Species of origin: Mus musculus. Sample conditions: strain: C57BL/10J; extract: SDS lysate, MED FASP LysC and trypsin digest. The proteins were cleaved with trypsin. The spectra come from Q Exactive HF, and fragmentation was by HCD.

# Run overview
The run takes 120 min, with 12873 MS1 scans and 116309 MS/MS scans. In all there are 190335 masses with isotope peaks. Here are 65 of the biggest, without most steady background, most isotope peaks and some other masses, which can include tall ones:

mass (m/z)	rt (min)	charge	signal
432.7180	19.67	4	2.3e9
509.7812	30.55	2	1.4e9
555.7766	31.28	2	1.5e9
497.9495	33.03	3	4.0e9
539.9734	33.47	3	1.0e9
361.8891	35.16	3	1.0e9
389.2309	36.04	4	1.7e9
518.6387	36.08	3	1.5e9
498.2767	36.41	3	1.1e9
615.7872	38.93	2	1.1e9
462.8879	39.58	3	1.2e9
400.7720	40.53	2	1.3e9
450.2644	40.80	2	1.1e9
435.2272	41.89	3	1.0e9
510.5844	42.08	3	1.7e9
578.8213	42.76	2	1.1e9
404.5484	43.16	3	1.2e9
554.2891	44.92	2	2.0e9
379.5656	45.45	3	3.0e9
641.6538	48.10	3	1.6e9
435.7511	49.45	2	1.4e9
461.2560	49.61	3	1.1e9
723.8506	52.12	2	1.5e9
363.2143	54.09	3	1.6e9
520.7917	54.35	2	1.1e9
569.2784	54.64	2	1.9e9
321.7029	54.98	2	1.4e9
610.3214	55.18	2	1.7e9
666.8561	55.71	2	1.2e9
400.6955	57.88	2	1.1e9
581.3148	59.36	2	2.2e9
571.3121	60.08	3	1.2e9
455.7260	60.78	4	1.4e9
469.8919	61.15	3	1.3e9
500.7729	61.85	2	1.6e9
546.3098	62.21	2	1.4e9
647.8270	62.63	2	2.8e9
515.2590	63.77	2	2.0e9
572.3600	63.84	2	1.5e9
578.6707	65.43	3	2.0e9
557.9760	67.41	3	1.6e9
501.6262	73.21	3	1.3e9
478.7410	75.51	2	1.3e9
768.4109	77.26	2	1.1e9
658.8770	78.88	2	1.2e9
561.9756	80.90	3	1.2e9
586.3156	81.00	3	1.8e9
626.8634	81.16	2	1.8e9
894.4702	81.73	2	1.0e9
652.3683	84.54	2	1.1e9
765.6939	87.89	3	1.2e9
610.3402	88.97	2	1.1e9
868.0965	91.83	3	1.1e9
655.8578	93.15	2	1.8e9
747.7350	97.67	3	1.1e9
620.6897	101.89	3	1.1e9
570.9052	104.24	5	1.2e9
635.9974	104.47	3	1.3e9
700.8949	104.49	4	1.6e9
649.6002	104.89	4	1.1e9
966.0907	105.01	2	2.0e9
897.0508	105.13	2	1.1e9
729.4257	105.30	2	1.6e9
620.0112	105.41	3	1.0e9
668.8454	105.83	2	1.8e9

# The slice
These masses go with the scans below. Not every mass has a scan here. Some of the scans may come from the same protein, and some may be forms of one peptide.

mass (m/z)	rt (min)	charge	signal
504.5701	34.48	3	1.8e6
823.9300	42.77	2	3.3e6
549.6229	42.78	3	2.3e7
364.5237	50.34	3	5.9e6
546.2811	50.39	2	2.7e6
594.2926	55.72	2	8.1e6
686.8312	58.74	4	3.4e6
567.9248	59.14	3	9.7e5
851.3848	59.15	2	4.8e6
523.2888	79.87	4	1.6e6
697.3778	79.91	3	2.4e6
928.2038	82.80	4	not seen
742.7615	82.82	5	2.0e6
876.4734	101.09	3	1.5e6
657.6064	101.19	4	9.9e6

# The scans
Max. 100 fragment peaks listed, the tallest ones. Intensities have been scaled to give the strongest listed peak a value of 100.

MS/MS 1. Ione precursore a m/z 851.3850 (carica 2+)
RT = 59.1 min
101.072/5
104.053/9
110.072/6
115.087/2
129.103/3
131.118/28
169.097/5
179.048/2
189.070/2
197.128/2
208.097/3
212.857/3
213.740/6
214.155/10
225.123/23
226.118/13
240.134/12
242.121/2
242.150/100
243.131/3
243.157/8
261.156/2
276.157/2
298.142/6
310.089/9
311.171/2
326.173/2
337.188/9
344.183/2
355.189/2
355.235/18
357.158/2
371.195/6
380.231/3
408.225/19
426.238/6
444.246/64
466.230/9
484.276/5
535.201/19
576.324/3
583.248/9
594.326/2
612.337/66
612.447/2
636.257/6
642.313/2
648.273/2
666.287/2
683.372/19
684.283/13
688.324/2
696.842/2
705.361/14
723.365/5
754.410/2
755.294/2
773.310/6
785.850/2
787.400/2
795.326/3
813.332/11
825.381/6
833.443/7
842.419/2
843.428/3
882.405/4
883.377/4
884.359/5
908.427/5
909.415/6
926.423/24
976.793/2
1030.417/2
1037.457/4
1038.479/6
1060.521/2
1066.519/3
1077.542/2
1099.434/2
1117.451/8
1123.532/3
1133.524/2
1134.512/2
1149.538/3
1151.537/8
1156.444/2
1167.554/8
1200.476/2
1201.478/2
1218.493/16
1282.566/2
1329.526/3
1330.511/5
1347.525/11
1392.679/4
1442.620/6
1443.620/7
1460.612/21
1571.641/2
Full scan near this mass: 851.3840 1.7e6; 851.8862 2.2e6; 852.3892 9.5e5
Fragment ions: 179.048 -> y2; 310.089 -> y3; 535.201 -> y5; 636.257 -> y6; 773.310 -> y7; 1030.417 -> y9; 1117.451 -> y10; 1218.493 -> y11; 1347.525 -> y12; 1460.612 -> y13; 242.150 -> b2; 355.235 -> b3; 484.276 -> b4; 1066.519 -> b9; 1167.554 -> b10; 1392.679 -> b12; 696.842 -> b12^2+; 755.294 -> y7-H2O; 1099.434 -> y10-H2O; 1200.476 -> y11-H2O; 1329.526 -> y12-H2O; 1330.511 -> y12-NH3; 1442.620 -> y13-H2O; 1571.641 -> y14-NH3; 225.123 -> b2-NH3; 688.324 -> b12-NH3^2+; 214.155 -> a2; 326.173 -> internal LET-H2O; 344.183 -> internal LET; 357.158 -> internal PQM; 371.195 -> internal QLE; 101.072 -> imm(Q); 104.053 -> imm(M); 110.072 -> imm(H); 1201.478 -> y11-H2O isotope; 1443.620 -> y13-H2O isotope
Possible peptides:
- IQLETSEQHTPQMGC (confidence 0.99)
Protein: Rap1 GTPase-activating protein 1 (Rap1gap, A2ALS5)

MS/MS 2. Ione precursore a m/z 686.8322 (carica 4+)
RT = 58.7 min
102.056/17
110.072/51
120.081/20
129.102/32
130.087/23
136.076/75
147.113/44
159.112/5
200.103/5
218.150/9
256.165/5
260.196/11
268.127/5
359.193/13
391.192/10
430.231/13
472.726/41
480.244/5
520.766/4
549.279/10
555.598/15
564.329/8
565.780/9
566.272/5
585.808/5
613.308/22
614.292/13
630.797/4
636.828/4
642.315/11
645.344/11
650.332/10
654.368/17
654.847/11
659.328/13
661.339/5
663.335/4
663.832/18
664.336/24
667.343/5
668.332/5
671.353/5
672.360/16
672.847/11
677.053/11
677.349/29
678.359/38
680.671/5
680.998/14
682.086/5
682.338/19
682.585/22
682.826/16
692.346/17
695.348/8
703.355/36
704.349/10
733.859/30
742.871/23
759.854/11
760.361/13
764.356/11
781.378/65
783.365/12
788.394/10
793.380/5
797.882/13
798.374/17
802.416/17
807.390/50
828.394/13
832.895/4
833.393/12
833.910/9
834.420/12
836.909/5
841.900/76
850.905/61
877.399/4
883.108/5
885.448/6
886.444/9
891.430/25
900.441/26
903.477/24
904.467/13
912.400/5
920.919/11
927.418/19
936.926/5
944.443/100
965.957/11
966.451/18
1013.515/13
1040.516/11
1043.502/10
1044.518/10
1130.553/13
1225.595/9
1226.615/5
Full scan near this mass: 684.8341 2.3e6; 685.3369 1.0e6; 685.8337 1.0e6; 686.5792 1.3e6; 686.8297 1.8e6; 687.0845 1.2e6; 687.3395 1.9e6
Fragment ions: 147.113 -> y1; 564.329 -> y4; 678.359 -> y5; 781.378 -> y6; 391.192 -> y6^2+; 944.443 -> y7; 472.726 -> y7^2+; 1043.502 -> y8; 1130.553 -> y9; 565.780 -> y9^2+; 759.854 -> y13^2+; 920.919 -> y16^2+; 614.292 -> y16^3+; 680.998 -> y18^3+; 703.355 -> b7; 802.416 -> b8; 903.477 -> b9; 1040.516 -> b10; 520.766 -> b10^2+; 549.279 -> b11^2+; 1225.595 -> b12; 613.308 -> b12^2+; 663.832 -> b13^2+; 692.346 -> b14^2+; 742.871 -> b15^2+; 807.390 -> b16^2+; 850.905 -> b17^2+; 900.441 -> b18^2+; 828.394 -> b23^3+; 129.102 -> y1-H2O; 130.087 -> y1-NH3; 661.339 -> y5-NH3; 764.356 -> y6-NH3; 927.418 -> y7-NH3; 912.400 -> y16-NH3^2+; 885.448 -> b9-H2O; 886.444 -> b9-NH3; 733.859 -> b15-H2O^2+; 798.374 -> b16-H2O^2+; 841.900 -> b17-H2O^2+; 891.430 -> b18-H2O^2+; 682.086 -> precursor-H2O^4+; 682.338 -> precursor-NH3^4+; 102.056 -> imm(E); 110.072 -> imm(H); 120.081 -> imm(F); 136.076 -> imm(Y); 664.336 -> b13^2+ isotope; 682.585 -> precursor-NH3^4+ isotope; 760.361 -> y13^2+ isotope
Possible peptides:
- GFRGGLDVTHGQTGTESVYCNFRNK picked at isotope +1 (confidence 0.99)
Protein: Rap1 GTPase-activating protein 1 (Rap1gap, A2ALS5)

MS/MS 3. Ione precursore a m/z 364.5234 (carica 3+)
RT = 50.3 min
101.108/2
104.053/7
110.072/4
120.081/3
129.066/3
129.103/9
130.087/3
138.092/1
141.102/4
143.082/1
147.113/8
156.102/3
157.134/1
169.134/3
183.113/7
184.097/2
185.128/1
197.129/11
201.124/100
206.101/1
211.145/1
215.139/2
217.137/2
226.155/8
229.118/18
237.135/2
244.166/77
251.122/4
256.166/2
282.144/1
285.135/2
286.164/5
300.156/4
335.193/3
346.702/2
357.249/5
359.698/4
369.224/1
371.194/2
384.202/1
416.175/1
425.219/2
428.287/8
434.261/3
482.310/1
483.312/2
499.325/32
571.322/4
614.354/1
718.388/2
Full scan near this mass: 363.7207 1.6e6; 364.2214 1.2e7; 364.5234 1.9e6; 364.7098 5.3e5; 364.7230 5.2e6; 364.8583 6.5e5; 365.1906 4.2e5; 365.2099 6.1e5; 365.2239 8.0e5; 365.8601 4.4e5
Fragment ions: 147.113 -> y1; 335.193 -> y3; 434.261 -> y4; 571.322 -> y5; 286.164 -> y5^2+; 718.388 -> y6; 359.698 -> y6^2+; 425.219 -> y7^2+; 129.103 -> y1-H2O; 130.087 -> y1-NH3; 215.139 -> a2; 101.108 -> imm(K); 104.053 -> imm(M); 110.072 -> imm(H); 120.081 -> imm(F)
Possible peptides:
- EIMFHVSTK (confidence 0.90)
Protein: Rap1 GTPase-activating protein 1 (Rap1gap, A2ALS5) (or a close relative)
Another precursor seems to contribute: DLAAIPK (2+, m/z 364.22): 229.118 -> b2; 244.166 -> y2; 300.156 -> b3; 357.249 -> y3; 371.194 -> b4; 428.287 -> y4; 499.325 -> y5

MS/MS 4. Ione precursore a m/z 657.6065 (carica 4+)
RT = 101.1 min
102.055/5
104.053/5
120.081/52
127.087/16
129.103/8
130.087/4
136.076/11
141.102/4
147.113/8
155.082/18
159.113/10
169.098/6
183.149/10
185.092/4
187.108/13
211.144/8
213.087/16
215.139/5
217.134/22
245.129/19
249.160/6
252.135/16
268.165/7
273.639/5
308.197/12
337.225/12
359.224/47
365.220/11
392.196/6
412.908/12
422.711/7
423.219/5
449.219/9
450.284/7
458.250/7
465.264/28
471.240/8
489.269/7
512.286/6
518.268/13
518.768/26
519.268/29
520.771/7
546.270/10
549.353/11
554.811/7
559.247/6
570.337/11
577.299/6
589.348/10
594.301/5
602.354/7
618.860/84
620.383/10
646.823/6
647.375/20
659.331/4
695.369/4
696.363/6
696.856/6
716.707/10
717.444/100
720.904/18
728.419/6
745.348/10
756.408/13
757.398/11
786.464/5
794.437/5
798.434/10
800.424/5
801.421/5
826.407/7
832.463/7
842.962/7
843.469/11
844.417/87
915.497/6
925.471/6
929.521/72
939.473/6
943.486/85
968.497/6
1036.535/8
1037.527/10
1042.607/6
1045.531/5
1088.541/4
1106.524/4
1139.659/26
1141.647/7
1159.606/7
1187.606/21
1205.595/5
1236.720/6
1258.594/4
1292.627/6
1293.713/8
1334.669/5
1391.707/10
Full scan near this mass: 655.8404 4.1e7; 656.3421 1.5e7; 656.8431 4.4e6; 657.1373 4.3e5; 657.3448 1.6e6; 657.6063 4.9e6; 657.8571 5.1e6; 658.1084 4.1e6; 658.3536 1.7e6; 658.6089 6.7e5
Fragment ions: 147.113 -> y1; 450.284 -> y3; 549.353 -> y4; 620.383 -> y5; 717.444 -> y6; 359.224 -> y6^2+; 832.463 -> y7; 929.521 -> y8; 465.264 -> y8^2+; 1042.607 -> y9; 1139.659 -> y10; 570.337 -> y10^2+; 1236.720 -> y11; 618.860 -> y11^2+; 412.908 -> y11^3+; 1293.713 -> y12; 647.375 -> y12^2+; 720.904 -> y13^2+; 794.437 -> y14^2+; 842.962 -> y15^2+; 187.108 -> b2; 844.417 -> b8; 422.711 -> b8^2+; 943.486 -> b9; 520.771 -> b10^2+; 1187.606 -> b11; 594.301 -> b11^2+; 1334.669 -> b12; 1391.707 -> b13; 696.363 -> b13^2+; 129.103 -> y1-H2O; 130.087 -> y1-NH3; 217.134 -> y3-NH3^2+; 169.098 -> b2-H2O; 268.165 -> b3-H2O; 826.407 -> b8-H2O; 925.471 -> b9-H2O; 659.331 -> b12-NH3^2+; 159.113 -> a2; 1159.606 -> a11; 127.087 -> internal GP-CO; 155.082 -> internal GP; 183.149 -> internal PL-CO; 185.092 -> internal PD-CO; 211.144 -> internal PL; 213.087 -> internal PD; 245.129 -> internal PF; 252.135 -> internal GPP; 308.197 -> internal PPL; 365.220 -> internal GPPL; 392.196 -> internal PFF; 449.219 -> internal PFFG; 546.270 -> internal PFFGP; 120.081 -> imm(F); 843.469 -> y15^2+ isotope
Possible peptides:
- VSVTARDDVPFFGPPLPDPAVFRK (confidence 0.99)
Protein: Rap1 GTPase-activating protein 1 (Rap1gap, A2ALS5)

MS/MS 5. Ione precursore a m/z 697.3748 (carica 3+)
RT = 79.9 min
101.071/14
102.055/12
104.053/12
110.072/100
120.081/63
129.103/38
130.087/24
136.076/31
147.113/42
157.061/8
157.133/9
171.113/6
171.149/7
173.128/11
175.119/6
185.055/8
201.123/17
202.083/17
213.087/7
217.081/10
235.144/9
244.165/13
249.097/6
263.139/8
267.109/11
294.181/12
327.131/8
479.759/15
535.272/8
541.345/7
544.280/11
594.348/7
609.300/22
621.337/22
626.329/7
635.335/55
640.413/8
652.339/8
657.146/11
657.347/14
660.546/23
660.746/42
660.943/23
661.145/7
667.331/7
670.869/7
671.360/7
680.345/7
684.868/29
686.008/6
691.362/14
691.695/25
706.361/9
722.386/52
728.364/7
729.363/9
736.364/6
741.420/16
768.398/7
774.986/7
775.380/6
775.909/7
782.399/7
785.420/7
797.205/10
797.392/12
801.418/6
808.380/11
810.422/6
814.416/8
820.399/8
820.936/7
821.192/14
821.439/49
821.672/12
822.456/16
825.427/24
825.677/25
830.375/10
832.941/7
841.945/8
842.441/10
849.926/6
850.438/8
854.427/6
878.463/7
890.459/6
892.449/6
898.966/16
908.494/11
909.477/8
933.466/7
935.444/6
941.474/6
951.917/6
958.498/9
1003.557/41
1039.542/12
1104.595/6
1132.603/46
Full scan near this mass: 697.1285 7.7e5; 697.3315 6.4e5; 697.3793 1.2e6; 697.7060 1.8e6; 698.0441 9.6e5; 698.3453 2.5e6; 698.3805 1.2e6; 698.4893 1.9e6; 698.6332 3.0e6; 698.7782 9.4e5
Fragment ions: 147.113 -> y1; 294.181 -> y2; 609.300 -> y5; 722.386 -> y6; 479.759 -> y8^2+; 544.280 -> y9^2+; 775.380 -> y13^2+; 541.345 -> b5; 640.413 -> b6; 1003.557 -> b9; 1132.603 -> b10; 635.335 -> b11^2+; 684.868 -> b12^2+; 841.945 -> b15^2+; 898.966 -> b16^2+; 129.103 -> y1-H2O; 130.087 -> y1-NH3; 941.474 -> y8-NH3; 535.272 -> y9-H2O^2+; 626.329 -> b11-H2O^2+; 832.941 -> b15-H2O^2+; 890.459 -> b16-NH3^2+; 691.362 -> precursor-H2O^3+; 691.695 -> precursor-NH3^3+; 173.128 -> internal VT-CO; 201.123 -> internal VT; 202.083 -> internal SN; 249.097 -> internal EH-H2O; 267.109 -> internal EH; 102.055 -> imm(E); 110.072 -> imm(H); 120.081 -> imm(F); 842.441 -> b15^2+ isotope
Possible peptides:
- ASRLIVTFDEHVISNNFK (confidence 0.99)
Protein: Rap1 GTPase-activating protein 1 (Rap1gap, A2ALS5)

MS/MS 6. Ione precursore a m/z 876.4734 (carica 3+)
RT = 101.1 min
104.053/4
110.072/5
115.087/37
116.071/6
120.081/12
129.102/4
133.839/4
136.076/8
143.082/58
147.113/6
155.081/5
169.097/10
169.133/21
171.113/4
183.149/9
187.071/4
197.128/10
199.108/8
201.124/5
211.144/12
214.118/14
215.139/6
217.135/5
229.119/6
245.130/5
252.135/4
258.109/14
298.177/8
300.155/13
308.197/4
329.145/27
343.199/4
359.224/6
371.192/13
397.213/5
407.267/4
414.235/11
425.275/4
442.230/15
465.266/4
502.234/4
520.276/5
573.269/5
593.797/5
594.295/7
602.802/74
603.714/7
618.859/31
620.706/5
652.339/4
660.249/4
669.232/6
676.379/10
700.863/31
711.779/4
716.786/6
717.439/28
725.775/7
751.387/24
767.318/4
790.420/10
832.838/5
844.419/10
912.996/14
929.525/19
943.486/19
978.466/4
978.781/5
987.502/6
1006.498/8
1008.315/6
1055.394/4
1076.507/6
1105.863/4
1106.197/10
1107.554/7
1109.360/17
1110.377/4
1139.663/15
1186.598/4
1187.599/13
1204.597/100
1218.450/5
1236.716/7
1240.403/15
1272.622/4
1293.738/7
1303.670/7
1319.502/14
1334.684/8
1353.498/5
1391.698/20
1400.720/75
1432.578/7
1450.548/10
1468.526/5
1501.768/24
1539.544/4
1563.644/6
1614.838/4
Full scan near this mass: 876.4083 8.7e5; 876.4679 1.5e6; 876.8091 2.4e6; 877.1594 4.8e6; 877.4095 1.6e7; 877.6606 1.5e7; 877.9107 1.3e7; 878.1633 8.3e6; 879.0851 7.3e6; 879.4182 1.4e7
The same neutral mass as scan 4, at another charge and at about the same time. The peaks in common include that scan's y6, y6^2+, y8, y8^2+, y10, y11, y11^2+ and y12.
Fragment ions: 147.113 -> y1; 717.439 -> y6; 359.224 -> y6^2+; 929.525 -> y8; 465.266 -> y8^2+; 1139.663 -> y10; 1236.716 -> y11; 618.859 -> y11^2+; 1293.738 -> y12; 844.419 -> b8; 943.486 -> b9; 1187.599 -> b11; 1334.684 -> b12; 1391.698 -> b13; 129.102 -> y1-H2O; 217.135 -> y3-NH3^2+; 169.097 -> b2-H2O; 120.081 -> imm(F)
Possible peptides:
- VSVTARDDVPFFGPPLPDPAVFRK (confidence 0.90)
Protein: Rap1 GTPase-activating protein 1 (Rap1gap, A2ALS5)
Another precursor seems to contribute: AAADLMTYCDAHACEDPLITPVPTSENPFREK (4+, m/z 877.16): 143.082 -> b2; 214.118 -> b3; 329.145 -> b4; 442.230 -> b5; 573.269 -> b6; 676.379 -> y5; 790.420 -> y6; 1006.498 -> y8; 1204.597 -> y10; 1303.670 -> y11; 1400.720 -> y12; 1501.768 -> y13

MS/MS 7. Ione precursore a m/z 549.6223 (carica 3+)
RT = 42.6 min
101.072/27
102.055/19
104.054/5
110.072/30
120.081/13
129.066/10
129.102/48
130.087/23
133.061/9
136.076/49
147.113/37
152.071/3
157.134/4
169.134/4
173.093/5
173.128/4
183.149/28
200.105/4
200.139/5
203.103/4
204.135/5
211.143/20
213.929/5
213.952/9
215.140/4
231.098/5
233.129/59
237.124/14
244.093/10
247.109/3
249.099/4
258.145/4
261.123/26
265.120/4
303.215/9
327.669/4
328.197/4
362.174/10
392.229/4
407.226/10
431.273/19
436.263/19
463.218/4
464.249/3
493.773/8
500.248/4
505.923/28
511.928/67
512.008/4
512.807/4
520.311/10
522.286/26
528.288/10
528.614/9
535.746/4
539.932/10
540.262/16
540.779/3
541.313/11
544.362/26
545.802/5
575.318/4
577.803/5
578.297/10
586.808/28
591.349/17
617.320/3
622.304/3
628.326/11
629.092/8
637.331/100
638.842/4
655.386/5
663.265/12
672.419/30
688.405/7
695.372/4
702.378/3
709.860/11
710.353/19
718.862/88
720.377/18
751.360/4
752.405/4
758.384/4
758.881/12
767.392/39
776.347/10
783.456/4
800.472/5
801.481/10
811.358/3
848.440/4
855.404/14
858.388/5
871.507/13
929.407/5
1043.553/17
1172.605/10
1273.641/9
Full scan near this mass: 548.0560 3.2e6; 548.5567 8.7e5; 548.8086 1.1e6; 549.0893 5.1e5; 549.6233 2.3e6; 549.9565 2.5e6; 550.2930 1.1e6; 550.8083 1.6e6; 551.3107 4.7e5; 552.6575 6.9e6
Fragment ions: 147.113 -> y1; 303.215 -> y2; 431.273 -> y3; 544.362 -> y4; 672.419 -> y5; 800.472 -> y6; 871.507 -> y7; 436.263 -> y7^2+; 493.773 -> y8^2+; 1043.553 -> y9; 522.286 -> y9^2+; 1172.605 -> y10; 586.808 -> y10^2+; 1273.641 -> y11; 637.331 -> y11^2+; 718.862 -> y12^2+; 767.392 -> y13^2+; 511.928 -> y13^3+; 211.143 -> b2; 776.347 -> b7; 129.102 -> y1-H2O; 130.087 -> y1-NH3; 655.386 -> y5-NH3; 328.197 -> y5-NH3^2+; 783.456 -> y6-NH3; 392.229 -> y6-NH3^2+; 577.803 -> y10-H2O^2+; 578.297 -> y10-NH3^2+; 628.326 -> y11-H2O^2+; 709.860 -> y12-H2O^2+; 710.353 -> y12-NH3^2+; 758.384 -> y13-H2O^2+; 758.881 -> y13-NH3^2+; 183.149 -> a2; 200.105 -> internal AQ; 203.103 -> internal TE-CO; 231.098 -> internal TE; 233.129 -> internal PY-CO; 237.124 -> internal YT-CO; 244.093 -> internal GDA; 247.109 -> internal YT-H2O; 261.123 -> internal PY; 265.120 -> internal YT; 362.174 -> internal PYT; 663.265 -> internal PYTEGD; 101.072 -> imm(Q); 102.055 -> imm(E); 136.076 -> imm(Y)
Possible peptides:
- LPYTEGDAQQLQRK (confidence 0.99)
Protein: Rap1 GTPase-activating protein 1 (Rap1gap, A2ALS5)

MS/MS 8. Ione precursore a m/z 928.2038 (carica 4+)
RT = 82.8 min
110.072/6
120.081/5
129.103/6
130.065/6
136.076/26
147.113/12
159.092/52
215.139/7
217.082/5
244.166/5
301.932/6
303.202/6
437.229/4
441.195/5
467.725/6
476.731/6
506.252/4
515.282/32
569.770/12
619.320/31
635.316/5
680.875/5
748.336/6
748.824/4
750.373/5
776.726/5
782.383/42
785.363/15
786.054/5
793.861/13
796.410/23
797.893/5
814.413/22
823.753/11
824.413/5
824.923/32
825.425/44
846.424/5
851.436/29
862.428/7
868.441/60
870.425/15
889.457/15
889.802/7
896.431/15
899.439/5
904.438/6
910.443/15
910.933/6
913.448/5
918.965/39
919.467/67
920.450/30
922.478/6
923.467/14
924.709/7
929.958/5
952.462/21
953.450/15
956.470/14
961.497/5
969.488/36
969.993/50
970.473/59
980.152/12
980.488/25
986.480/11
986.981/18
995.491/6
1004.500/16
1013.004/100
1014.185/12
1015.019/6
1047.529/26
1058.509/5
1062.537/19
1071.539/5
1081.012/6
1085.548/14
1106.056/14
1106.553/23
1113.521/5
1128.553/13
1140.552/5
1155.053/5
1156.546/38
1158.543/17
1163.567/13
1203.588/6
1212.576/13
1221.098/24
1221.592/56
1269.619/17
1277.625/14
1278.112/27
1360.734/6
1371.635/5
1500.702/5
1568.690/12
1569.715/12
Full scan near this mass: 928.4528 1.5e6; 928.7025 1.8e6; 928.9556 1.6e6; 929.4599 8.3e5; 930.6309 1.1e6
Fragment ions: 147.113 -> y1; 303.202 -> y3; 515.282 -> y5; 1360.734 -> y13; 680.875 -> y13^2+; 796.410 -> y16^2+; 824.923 -> y17^2+; 868.441 -> y18^2+; 918.965 -> y19^2+; 969.488 -> y20^2+; 1013.004 -> y21^2+; 1062.537 -> y22^2+; 1106.056 -> y23^2+; 1163.567 -> y24^2+; 1277.625 -> y26^2+; 619.320 -> b5; 782.383 -> b6; 1156.546 -> b9; 1269.619 -> b10; 635.316 -> b10^2+; 793.861 -> b13^2+; 129.103 -> y1-H2O; 910.443 -> y19-NH3^2+; 1004.500 -> y21-NH3^2+; 1155.053 -> y24-NH3^2+; 1212.576 -> y25-NH3^2+; 476.731 -> b8-H2O^2+; 569.770 -> b9-H2O^2+; 1568.690 -> b13-H2O; 1128.553 -> a9; 215.139 -> internal LT; 110.072 -> imm(H); 120.081 -> imm(F); 136.076 -> imm(Y); 159.092 -> imm(W); 825.425 -> y17^2+ isotope; 919.467 -> y19^2+ isotope; 969.993 -> y20^2+ isotope; 1106.553 -> y23^2+ isotope
Possible peptides:
- RDSFLYSTWLDDSVSTTSGGSSPGLTRSPHPDVGK (confidence 0.99)
Protein: Rap1 GTPase-activating protein 1 (Rap1gap, A2ALS5)

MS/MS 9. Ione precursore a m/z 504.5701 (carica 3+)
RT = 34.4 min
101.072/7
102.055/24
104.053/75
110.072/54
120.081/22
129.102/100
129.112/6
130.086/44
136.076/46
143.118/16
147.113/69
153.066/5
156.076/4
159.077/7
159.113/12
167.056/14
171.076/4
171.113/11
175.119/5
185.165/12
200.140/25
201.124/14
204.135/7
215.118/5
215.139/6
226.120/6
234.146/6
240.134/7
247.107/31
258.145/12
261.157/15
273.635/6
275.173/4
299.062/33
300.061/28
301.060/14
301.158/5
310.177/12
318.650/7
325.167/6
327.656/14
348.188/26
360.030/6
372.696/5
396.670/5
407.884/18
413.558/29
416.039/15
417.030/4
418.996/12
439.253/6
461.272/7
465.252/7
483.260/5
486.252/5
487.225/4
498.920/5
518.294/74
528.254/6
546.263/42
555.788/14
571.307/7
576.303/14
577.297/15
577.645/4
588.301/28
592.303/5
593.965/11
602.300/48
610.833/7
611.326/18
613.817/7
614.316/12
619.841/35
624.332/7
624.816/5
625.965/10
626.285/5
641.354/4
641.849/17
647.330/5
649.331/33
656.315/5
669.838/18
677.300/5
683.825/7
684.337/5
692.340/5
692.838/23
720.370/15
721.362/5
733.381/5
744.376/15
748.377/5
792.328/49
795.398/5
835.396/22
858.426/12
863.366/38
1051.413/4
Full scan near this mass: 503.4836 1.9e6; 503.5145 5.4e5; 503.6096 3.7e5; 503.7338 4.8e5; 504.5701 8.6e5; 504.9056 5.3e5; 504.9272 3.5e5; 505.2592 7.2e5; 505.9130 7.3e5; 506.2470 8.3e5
Fragment ions: 147.113 -> y1; 261.157 -> y2; 348.188 -> y3; 461.272 -> y4; 518.294 -> y5; 649.331 -> y6; 325.167 -> y6^2+; 720.370 -> y7; 835.396 -> y8; 546.263 -> b5; 273.635 -> b5^2+; 677.300 -> b6; 792.328 -> b7; 396.670 -> b7^2+; 863.366 -> b8; 129.102 -> y1-H2O; 130.086 -> y1-NH3; 528.254 -> b5-H2O; 240.134 -> internal GLS-H2O; 258.145 -> internal GLS; 101.072 -> imm(Q); 104.053 -> imm(M); 129.112 -> imm(R)
Possible peptides:
- SRSQSMDAMGLSNK (confidence 0.99)
Protein: Rap1 GTPase-activating protein 1 (Rap1gap, A2ALS5)

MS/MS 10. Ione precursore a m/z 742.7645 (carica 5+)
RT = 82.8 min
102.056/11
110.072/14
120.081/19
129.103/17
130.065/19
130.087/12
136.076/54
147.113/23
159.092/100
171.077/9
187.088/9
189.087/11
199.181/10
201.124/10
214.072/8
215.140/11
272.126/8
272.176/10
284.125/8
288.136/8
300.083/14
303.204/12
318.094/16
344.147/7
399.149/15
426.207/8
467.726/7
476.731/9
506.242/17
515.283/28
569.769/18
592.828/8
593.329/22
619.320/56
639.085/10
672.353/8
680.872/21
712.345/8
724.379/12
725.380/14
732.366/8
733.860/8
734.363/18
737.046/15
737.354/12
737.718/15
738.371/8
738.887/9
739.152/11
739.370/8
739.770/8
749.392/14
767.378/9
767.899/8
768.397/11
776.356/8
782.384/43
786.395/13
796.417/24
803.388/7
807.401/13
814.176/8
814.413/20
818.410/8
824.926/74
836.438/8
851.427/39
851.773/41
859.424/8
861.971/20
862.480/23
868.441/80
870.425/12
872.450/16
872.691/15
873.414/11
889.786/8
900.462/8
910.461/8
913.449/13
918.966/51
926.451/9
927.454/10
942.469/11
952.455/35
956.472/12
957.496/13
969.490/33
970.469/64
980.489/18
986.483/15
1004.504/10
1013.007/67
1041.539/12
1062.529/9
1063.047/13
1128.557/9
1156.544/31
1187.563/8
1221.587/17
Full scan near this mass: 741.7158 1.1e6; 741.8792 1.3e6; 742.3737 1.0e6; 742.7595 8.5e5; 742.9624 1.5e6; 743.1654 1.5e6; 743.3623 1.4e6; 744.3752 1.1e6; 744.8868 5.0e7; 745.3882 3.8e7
The same neutral mass as scan 8, at another charge and at about the same time. The peaks in common include scan 8's y5, y13^2+, y16^2+, y17^2+, y18^2+, y19^2+, y20^2+ and y21^2+.
Fragment ions: 147.113 -> y1; 303.204 -> y3; 515.283 -> y5; 749.392 -> y7; 680.872 -> y13^2+; 767.899 -> y15^2+; 796.417 -> y16^2+; 824.926 -> y17^2+; 868.441 -> y18^2+; 918.966 -> y19^2+; 969.490 -> y20^2+; 1013.007 -> y21^2+; 506.242 -> b4; 619.320 -> b5; 782.384 -> b6; 970.469 -> b8; 1156.544 -> b9; 129.103 -> y1-H2O; 130.087 -> y1-NH3; 732.366 -> y7-NH3; 818.410 -> y8-H2O; 672.353 -> y13-NH3^2+; 910.461 -> y19-NH3^2+; 426.207 -> b7-H2O^2+; 952.455 -> b8-H2O; 476.731 -> b8-H2O^2+; 569.769 -> b9-H2O^2+; 942.469 -> a8; 1128.557 -> a9; 171.077 -> internal ST-H2O; 189.087 -> internal ST; 215.140 -> internal LT; 272.126 -> internal SSP; 288.136 -> internal TW; 300.083 -> internal DDS-H2O; 318.094 -> internal DDS; 344.147 -> internal LDD; 110.072 -> imm(H); 120.081 -> imm(F); 136.076 -> imm(Y); 159.092 -> imm(W); 768.397 -> y15^2+ isotope
Possible peptides:
- RDSFLYSTWLDDSVSTTSGGSSPGLTRSPHPDVGK (confidence 0.99)
Protein: Rap1 GTPase-activating protein 1 (Rap1gap, A2ALS5)

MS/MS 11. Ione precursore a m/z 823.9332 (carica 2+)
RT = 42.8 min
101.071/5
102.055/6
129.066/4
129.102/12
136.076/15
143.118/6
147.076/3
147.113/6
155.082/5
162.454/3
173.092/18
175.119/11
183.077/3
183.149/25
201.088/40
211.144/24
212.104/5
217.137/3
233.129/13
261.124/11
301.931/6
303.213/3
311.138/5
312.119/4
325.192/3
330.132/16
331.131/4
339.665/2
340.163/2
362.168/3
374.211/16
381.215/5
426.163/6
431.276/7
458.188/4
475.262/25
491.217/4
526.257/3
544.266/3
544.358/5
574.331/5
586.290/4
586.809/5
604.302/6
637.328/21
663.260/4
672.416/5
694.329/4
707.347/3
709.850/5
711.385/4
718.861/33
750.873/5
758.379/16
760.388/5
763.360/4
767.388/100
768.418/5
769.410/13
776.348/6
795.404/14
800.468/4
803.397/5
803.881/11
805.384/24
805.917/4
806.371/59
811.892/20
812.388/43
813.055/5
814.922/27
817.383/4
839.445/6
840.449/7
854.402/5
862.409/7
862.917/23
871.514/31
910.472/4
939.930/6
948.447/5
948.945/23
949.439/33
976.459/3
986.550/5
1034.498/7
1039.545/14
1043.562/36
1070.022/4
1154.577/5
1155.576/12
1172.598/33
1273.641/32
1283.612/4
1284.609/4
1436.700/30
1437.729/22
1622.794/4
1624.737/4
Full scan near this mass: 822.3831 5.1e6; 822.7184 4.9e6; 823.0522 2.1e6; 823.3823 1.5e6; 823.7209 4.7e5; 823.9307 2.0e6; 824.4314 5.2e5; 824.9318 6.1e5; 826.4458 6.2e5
Same neutral mass as scan 7, in a different charge state and at about the same time. The peaks in common include scan 7's y7, y9, y10, y10^2+, y11, y11^2+, y12^2+ and y13^2+.
Fragment ions: 147.113 -> y1; 303.213 -> y2; 431.276 -> y3; 544.358 -> y4; 672.416 -> y5; 800.468 -> y6; 871.514 -> y7; 986.550 -> y8; 1043.562 -> y9; 1172.598 -> y10; 586.809 -> y10^2+; 1273.641 -> y11; 637.328 -> y11^2+; 1436.700 -> y12; 718.861 -> y12^2+; 767.388 -> y13^2+; 211.144 -> b2; 374.211 -> b3; 475.262 -> b4; 604.302 -> b5; 776.348 -> b7; 750.873 -> b13^2+; 129.102 -> y1-H2O; 1154.577 -> y10-H2O; 1155.576 -> y10-NH3; 709.850 -> y12-H2O^2+; 758.379 -> y13-H2O^2+; 586.290 -> b5-H2O; 183.149 -> a2; 814.922 -> precursor-H2O^2+; 233.129 -> internal PY-CO; 261.124 -> internal PY; 491.217 -> internal PYTE; 663.260 -> internal PYTEGD; 101.071 -> imm(Q); 102.055 -> imm(E); 136.076 -> imm(Y)
Possible peptides:
- LPYTEGDAQQLQRK (confidence 0.99)
Protein: Rap1 GTPase-activating protein 1 (Rap1gap, A2ALS5)
Another precursor seems to contribute: AEEAGIGDTPNQEDQAAGHVTQAR (3+, m/z 822.38): 175.119 -> y1; 201.088 -> b2; 330.132 -> b3; 458.188 -> b5; 574.331 -> y5; 768.418 -> y7; 839.445 -> y8

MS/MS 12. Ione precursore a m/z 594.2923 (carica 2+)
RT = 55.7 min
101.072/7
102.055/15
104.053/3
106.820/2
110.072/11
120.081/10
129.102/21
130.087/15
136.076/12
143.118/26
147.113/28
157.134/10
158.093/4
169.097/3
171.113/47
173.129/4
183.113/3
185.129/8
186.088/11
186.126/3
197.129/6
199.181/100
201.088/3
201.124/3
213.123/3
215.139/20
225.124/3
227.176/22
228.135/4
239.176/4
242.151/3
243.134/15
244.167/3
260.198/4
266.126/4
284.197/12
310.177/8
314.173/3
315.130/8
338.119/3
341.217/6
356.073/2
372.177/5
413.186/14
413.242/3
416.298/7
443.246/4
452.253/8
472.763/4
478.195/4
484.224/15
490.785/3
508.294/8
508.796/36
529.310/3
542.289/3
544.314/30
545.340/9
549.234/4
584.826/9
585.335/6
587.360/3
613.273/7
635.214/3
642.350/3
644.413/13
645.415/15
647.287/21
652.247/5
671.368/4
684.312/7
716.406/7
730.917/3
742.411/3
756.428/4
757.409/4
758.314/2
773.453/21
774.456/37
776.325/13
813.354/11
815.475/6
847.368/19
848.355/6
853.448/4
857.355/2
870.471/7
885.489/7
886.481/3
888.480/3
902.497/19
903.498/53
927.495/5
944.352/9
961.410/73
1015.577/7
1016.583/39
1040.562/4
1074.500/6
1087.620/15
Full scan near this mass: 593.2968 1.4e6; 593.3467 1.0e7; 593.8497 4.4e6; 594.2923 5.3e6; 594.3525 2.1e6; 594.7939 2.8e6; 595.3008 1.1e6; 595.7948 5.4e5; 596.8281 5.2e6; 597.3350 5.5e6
Fragment ions: 147.113 -> y1; 310.177 -> y2; 413.186 -> y3; 484.224 -> y4; 647.287 -> y5; 776.325 -> y6; 847.368 -> y7; 961.410 -> y8; 1074.500 -> y9; 227.176 -> b2; 341.217 -> b3; 129.102 -> y1-H2O; 130.087 -> y1-NH3; 758.314 -> y6-H2O; 199.181 -> a2; 315.130 -> internal NAE; 338.119 -> internal YAC; 478.195 -> internal NAEY; 102.055 -> imm(E); 136.076 -> imm(Y)
Possible peptides:
- LINAEYACYK (confidence 0.99)
Protein: Rap1 GTPase-activating protein 1 (Rap1gap, A2ALS5)
Another precursor seems to contribute: VALEEVERLK (2+, m/z 593.35): 171.113 -> b2; 260.198 -> y2; 284.197 -> b3; 413.242 -> b4; 416.298 -> y3; 545.340 -> y4; 644.413 -> y5; 773.453 -> y6; 902.497 -> y7; 1015.577 -> y8

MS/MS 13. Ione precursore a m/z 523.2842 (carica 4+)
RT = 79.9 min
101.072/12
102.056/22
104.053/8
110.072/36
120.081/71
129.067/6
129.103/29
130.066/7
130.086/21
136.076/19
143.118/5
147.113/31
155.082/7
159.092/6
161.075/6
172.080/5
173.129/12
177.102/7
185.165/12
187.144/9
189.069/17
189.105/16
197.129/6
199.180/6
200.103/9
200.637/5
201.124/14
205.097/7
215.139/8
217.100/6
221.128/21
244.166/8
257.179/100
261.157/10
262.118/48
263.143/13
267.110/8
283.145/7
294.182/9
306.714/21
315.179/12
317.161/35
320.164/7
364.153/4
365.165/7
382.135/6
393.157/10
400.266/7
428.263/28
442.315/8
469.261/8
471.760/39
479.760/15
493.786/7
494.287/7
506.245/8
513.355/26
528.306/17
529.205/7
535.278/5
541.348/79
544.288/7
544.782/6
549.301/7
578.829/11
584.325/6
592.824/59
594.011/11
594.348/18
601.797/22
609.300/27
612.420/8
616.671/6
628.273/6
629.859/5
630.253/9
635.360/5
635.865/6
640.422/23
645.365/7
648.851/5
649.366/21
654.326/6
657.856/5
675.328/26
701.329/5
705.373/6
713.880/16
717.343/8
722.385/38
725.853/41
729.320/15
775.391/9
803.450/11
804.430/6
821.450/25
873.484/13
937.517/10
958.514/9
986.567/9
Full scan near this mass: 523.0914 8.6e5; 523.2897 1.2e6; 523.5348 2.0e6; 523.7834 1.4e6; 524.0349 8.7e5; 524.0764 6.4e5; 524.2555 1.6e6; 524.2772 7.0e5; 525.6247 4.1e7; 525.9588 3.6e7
Same neutral mass as scan 5, in a different charge state and at about the same time. Shared peaks include scan 5's b5, b6, y1, y2, y5, y6, y8^2+ and y13^2+.
Fragment ions: 147.113 -> y1; 294.182 -> y2; 609.300 -> y5; 722.385 -> y6; 821.450 -> y7; 958.514 -> y8; 479.760 -> y8^2+; 601.797 -> y10^2+; 675.328 -> y11^2+; 725.853 -> y12^2+; 775.391 -> y13^2+; 315.179 -> b3; 428.263 -> b4; 541.348 -> b5; 640.422 -> b6; 129.103 -> y1-H2O; 130.086 -> y1-NH3; 803.450 -> y7-H2O; 804.430 -> y7-NH3; 535.278 -> y9-H2O^2+; 717.343 -> y12-NH3^2+; 400.266 -> a4; 513.355 -> a5; 612.420 -> a6; 364.153 -> internal TFD; 382.135 -> internal DEH; 529.205 -> internal FDEH; 102.056 -> imm(E); 110.072 -> imm(H); 120.081 -> imm(F)
Possible peptides:
- ASRLIVTFDEHVISNNFK (confidence 0.99)
Protein: Rap1 GTPase-activating protein 1 (Rap1gap, A2ALS5)

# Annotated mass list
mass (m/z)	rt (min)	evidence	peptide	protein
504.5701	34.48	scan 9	SRSQSMDAMGLSNK	Rap1gap
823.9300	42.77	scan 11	LPYTEGDAQQLQRK	Rap1gap
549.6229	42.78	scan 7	LPYTEGDAQQLQRK	Rap1gap
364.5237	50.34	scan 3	EIMFHVSTK	Rap1gap (or a close relative)
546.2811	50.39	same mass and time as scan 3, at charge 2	EIMFHVSTK	Rap1gap (or a close relative)
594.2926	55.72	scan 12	LINAEYACYK	Rap1gap
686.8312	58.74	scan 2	GFRGGLDVTHGQTGTESVYCNFRNK picked at isotope +1	Rap1gap
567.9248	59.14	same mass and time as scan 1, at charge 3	IQLETSEQHTPQMGC	Rap1gap
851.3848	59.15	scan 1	IQLETSEQHTPQMGC	Rap1gap
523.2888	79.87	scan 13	ASRLIVTFDEHVISNNFK	Rap1gap
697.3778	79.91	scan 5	ASRLIVTFDEHVISNNFK	Rap1gap
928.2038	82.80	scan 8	RDSFLYSTWLDDSVSTTSGGSSPGLTRSPHPDVGK	Rap1gap
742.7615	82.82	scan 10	RDSFLYSTWLDDSVSTTSGGSSPGLTRSPHPDVGK	Rap1gap
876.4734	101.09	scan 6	VSVTARDDVPFFGPPLPDPAVFRK	Rap1gap
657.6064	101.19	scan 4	VSVTARDDVPFFGPPLPDPAVFRK	Rap1gap

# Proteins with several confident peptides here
- Scans 1, 2, 3, 4, 5, 6, 7, 8, 9, 10, 11, 12 and 13: 9 peptides of Rap1 GTPase-activating protein 1 (Rap1gap, A2ALS5). These scans cover residues 177-194, 238-285, 334-357, 369-378, 437-450, 604-638 and 649-663 of its 663 residues. 1 of the peptides could also come from a close relative.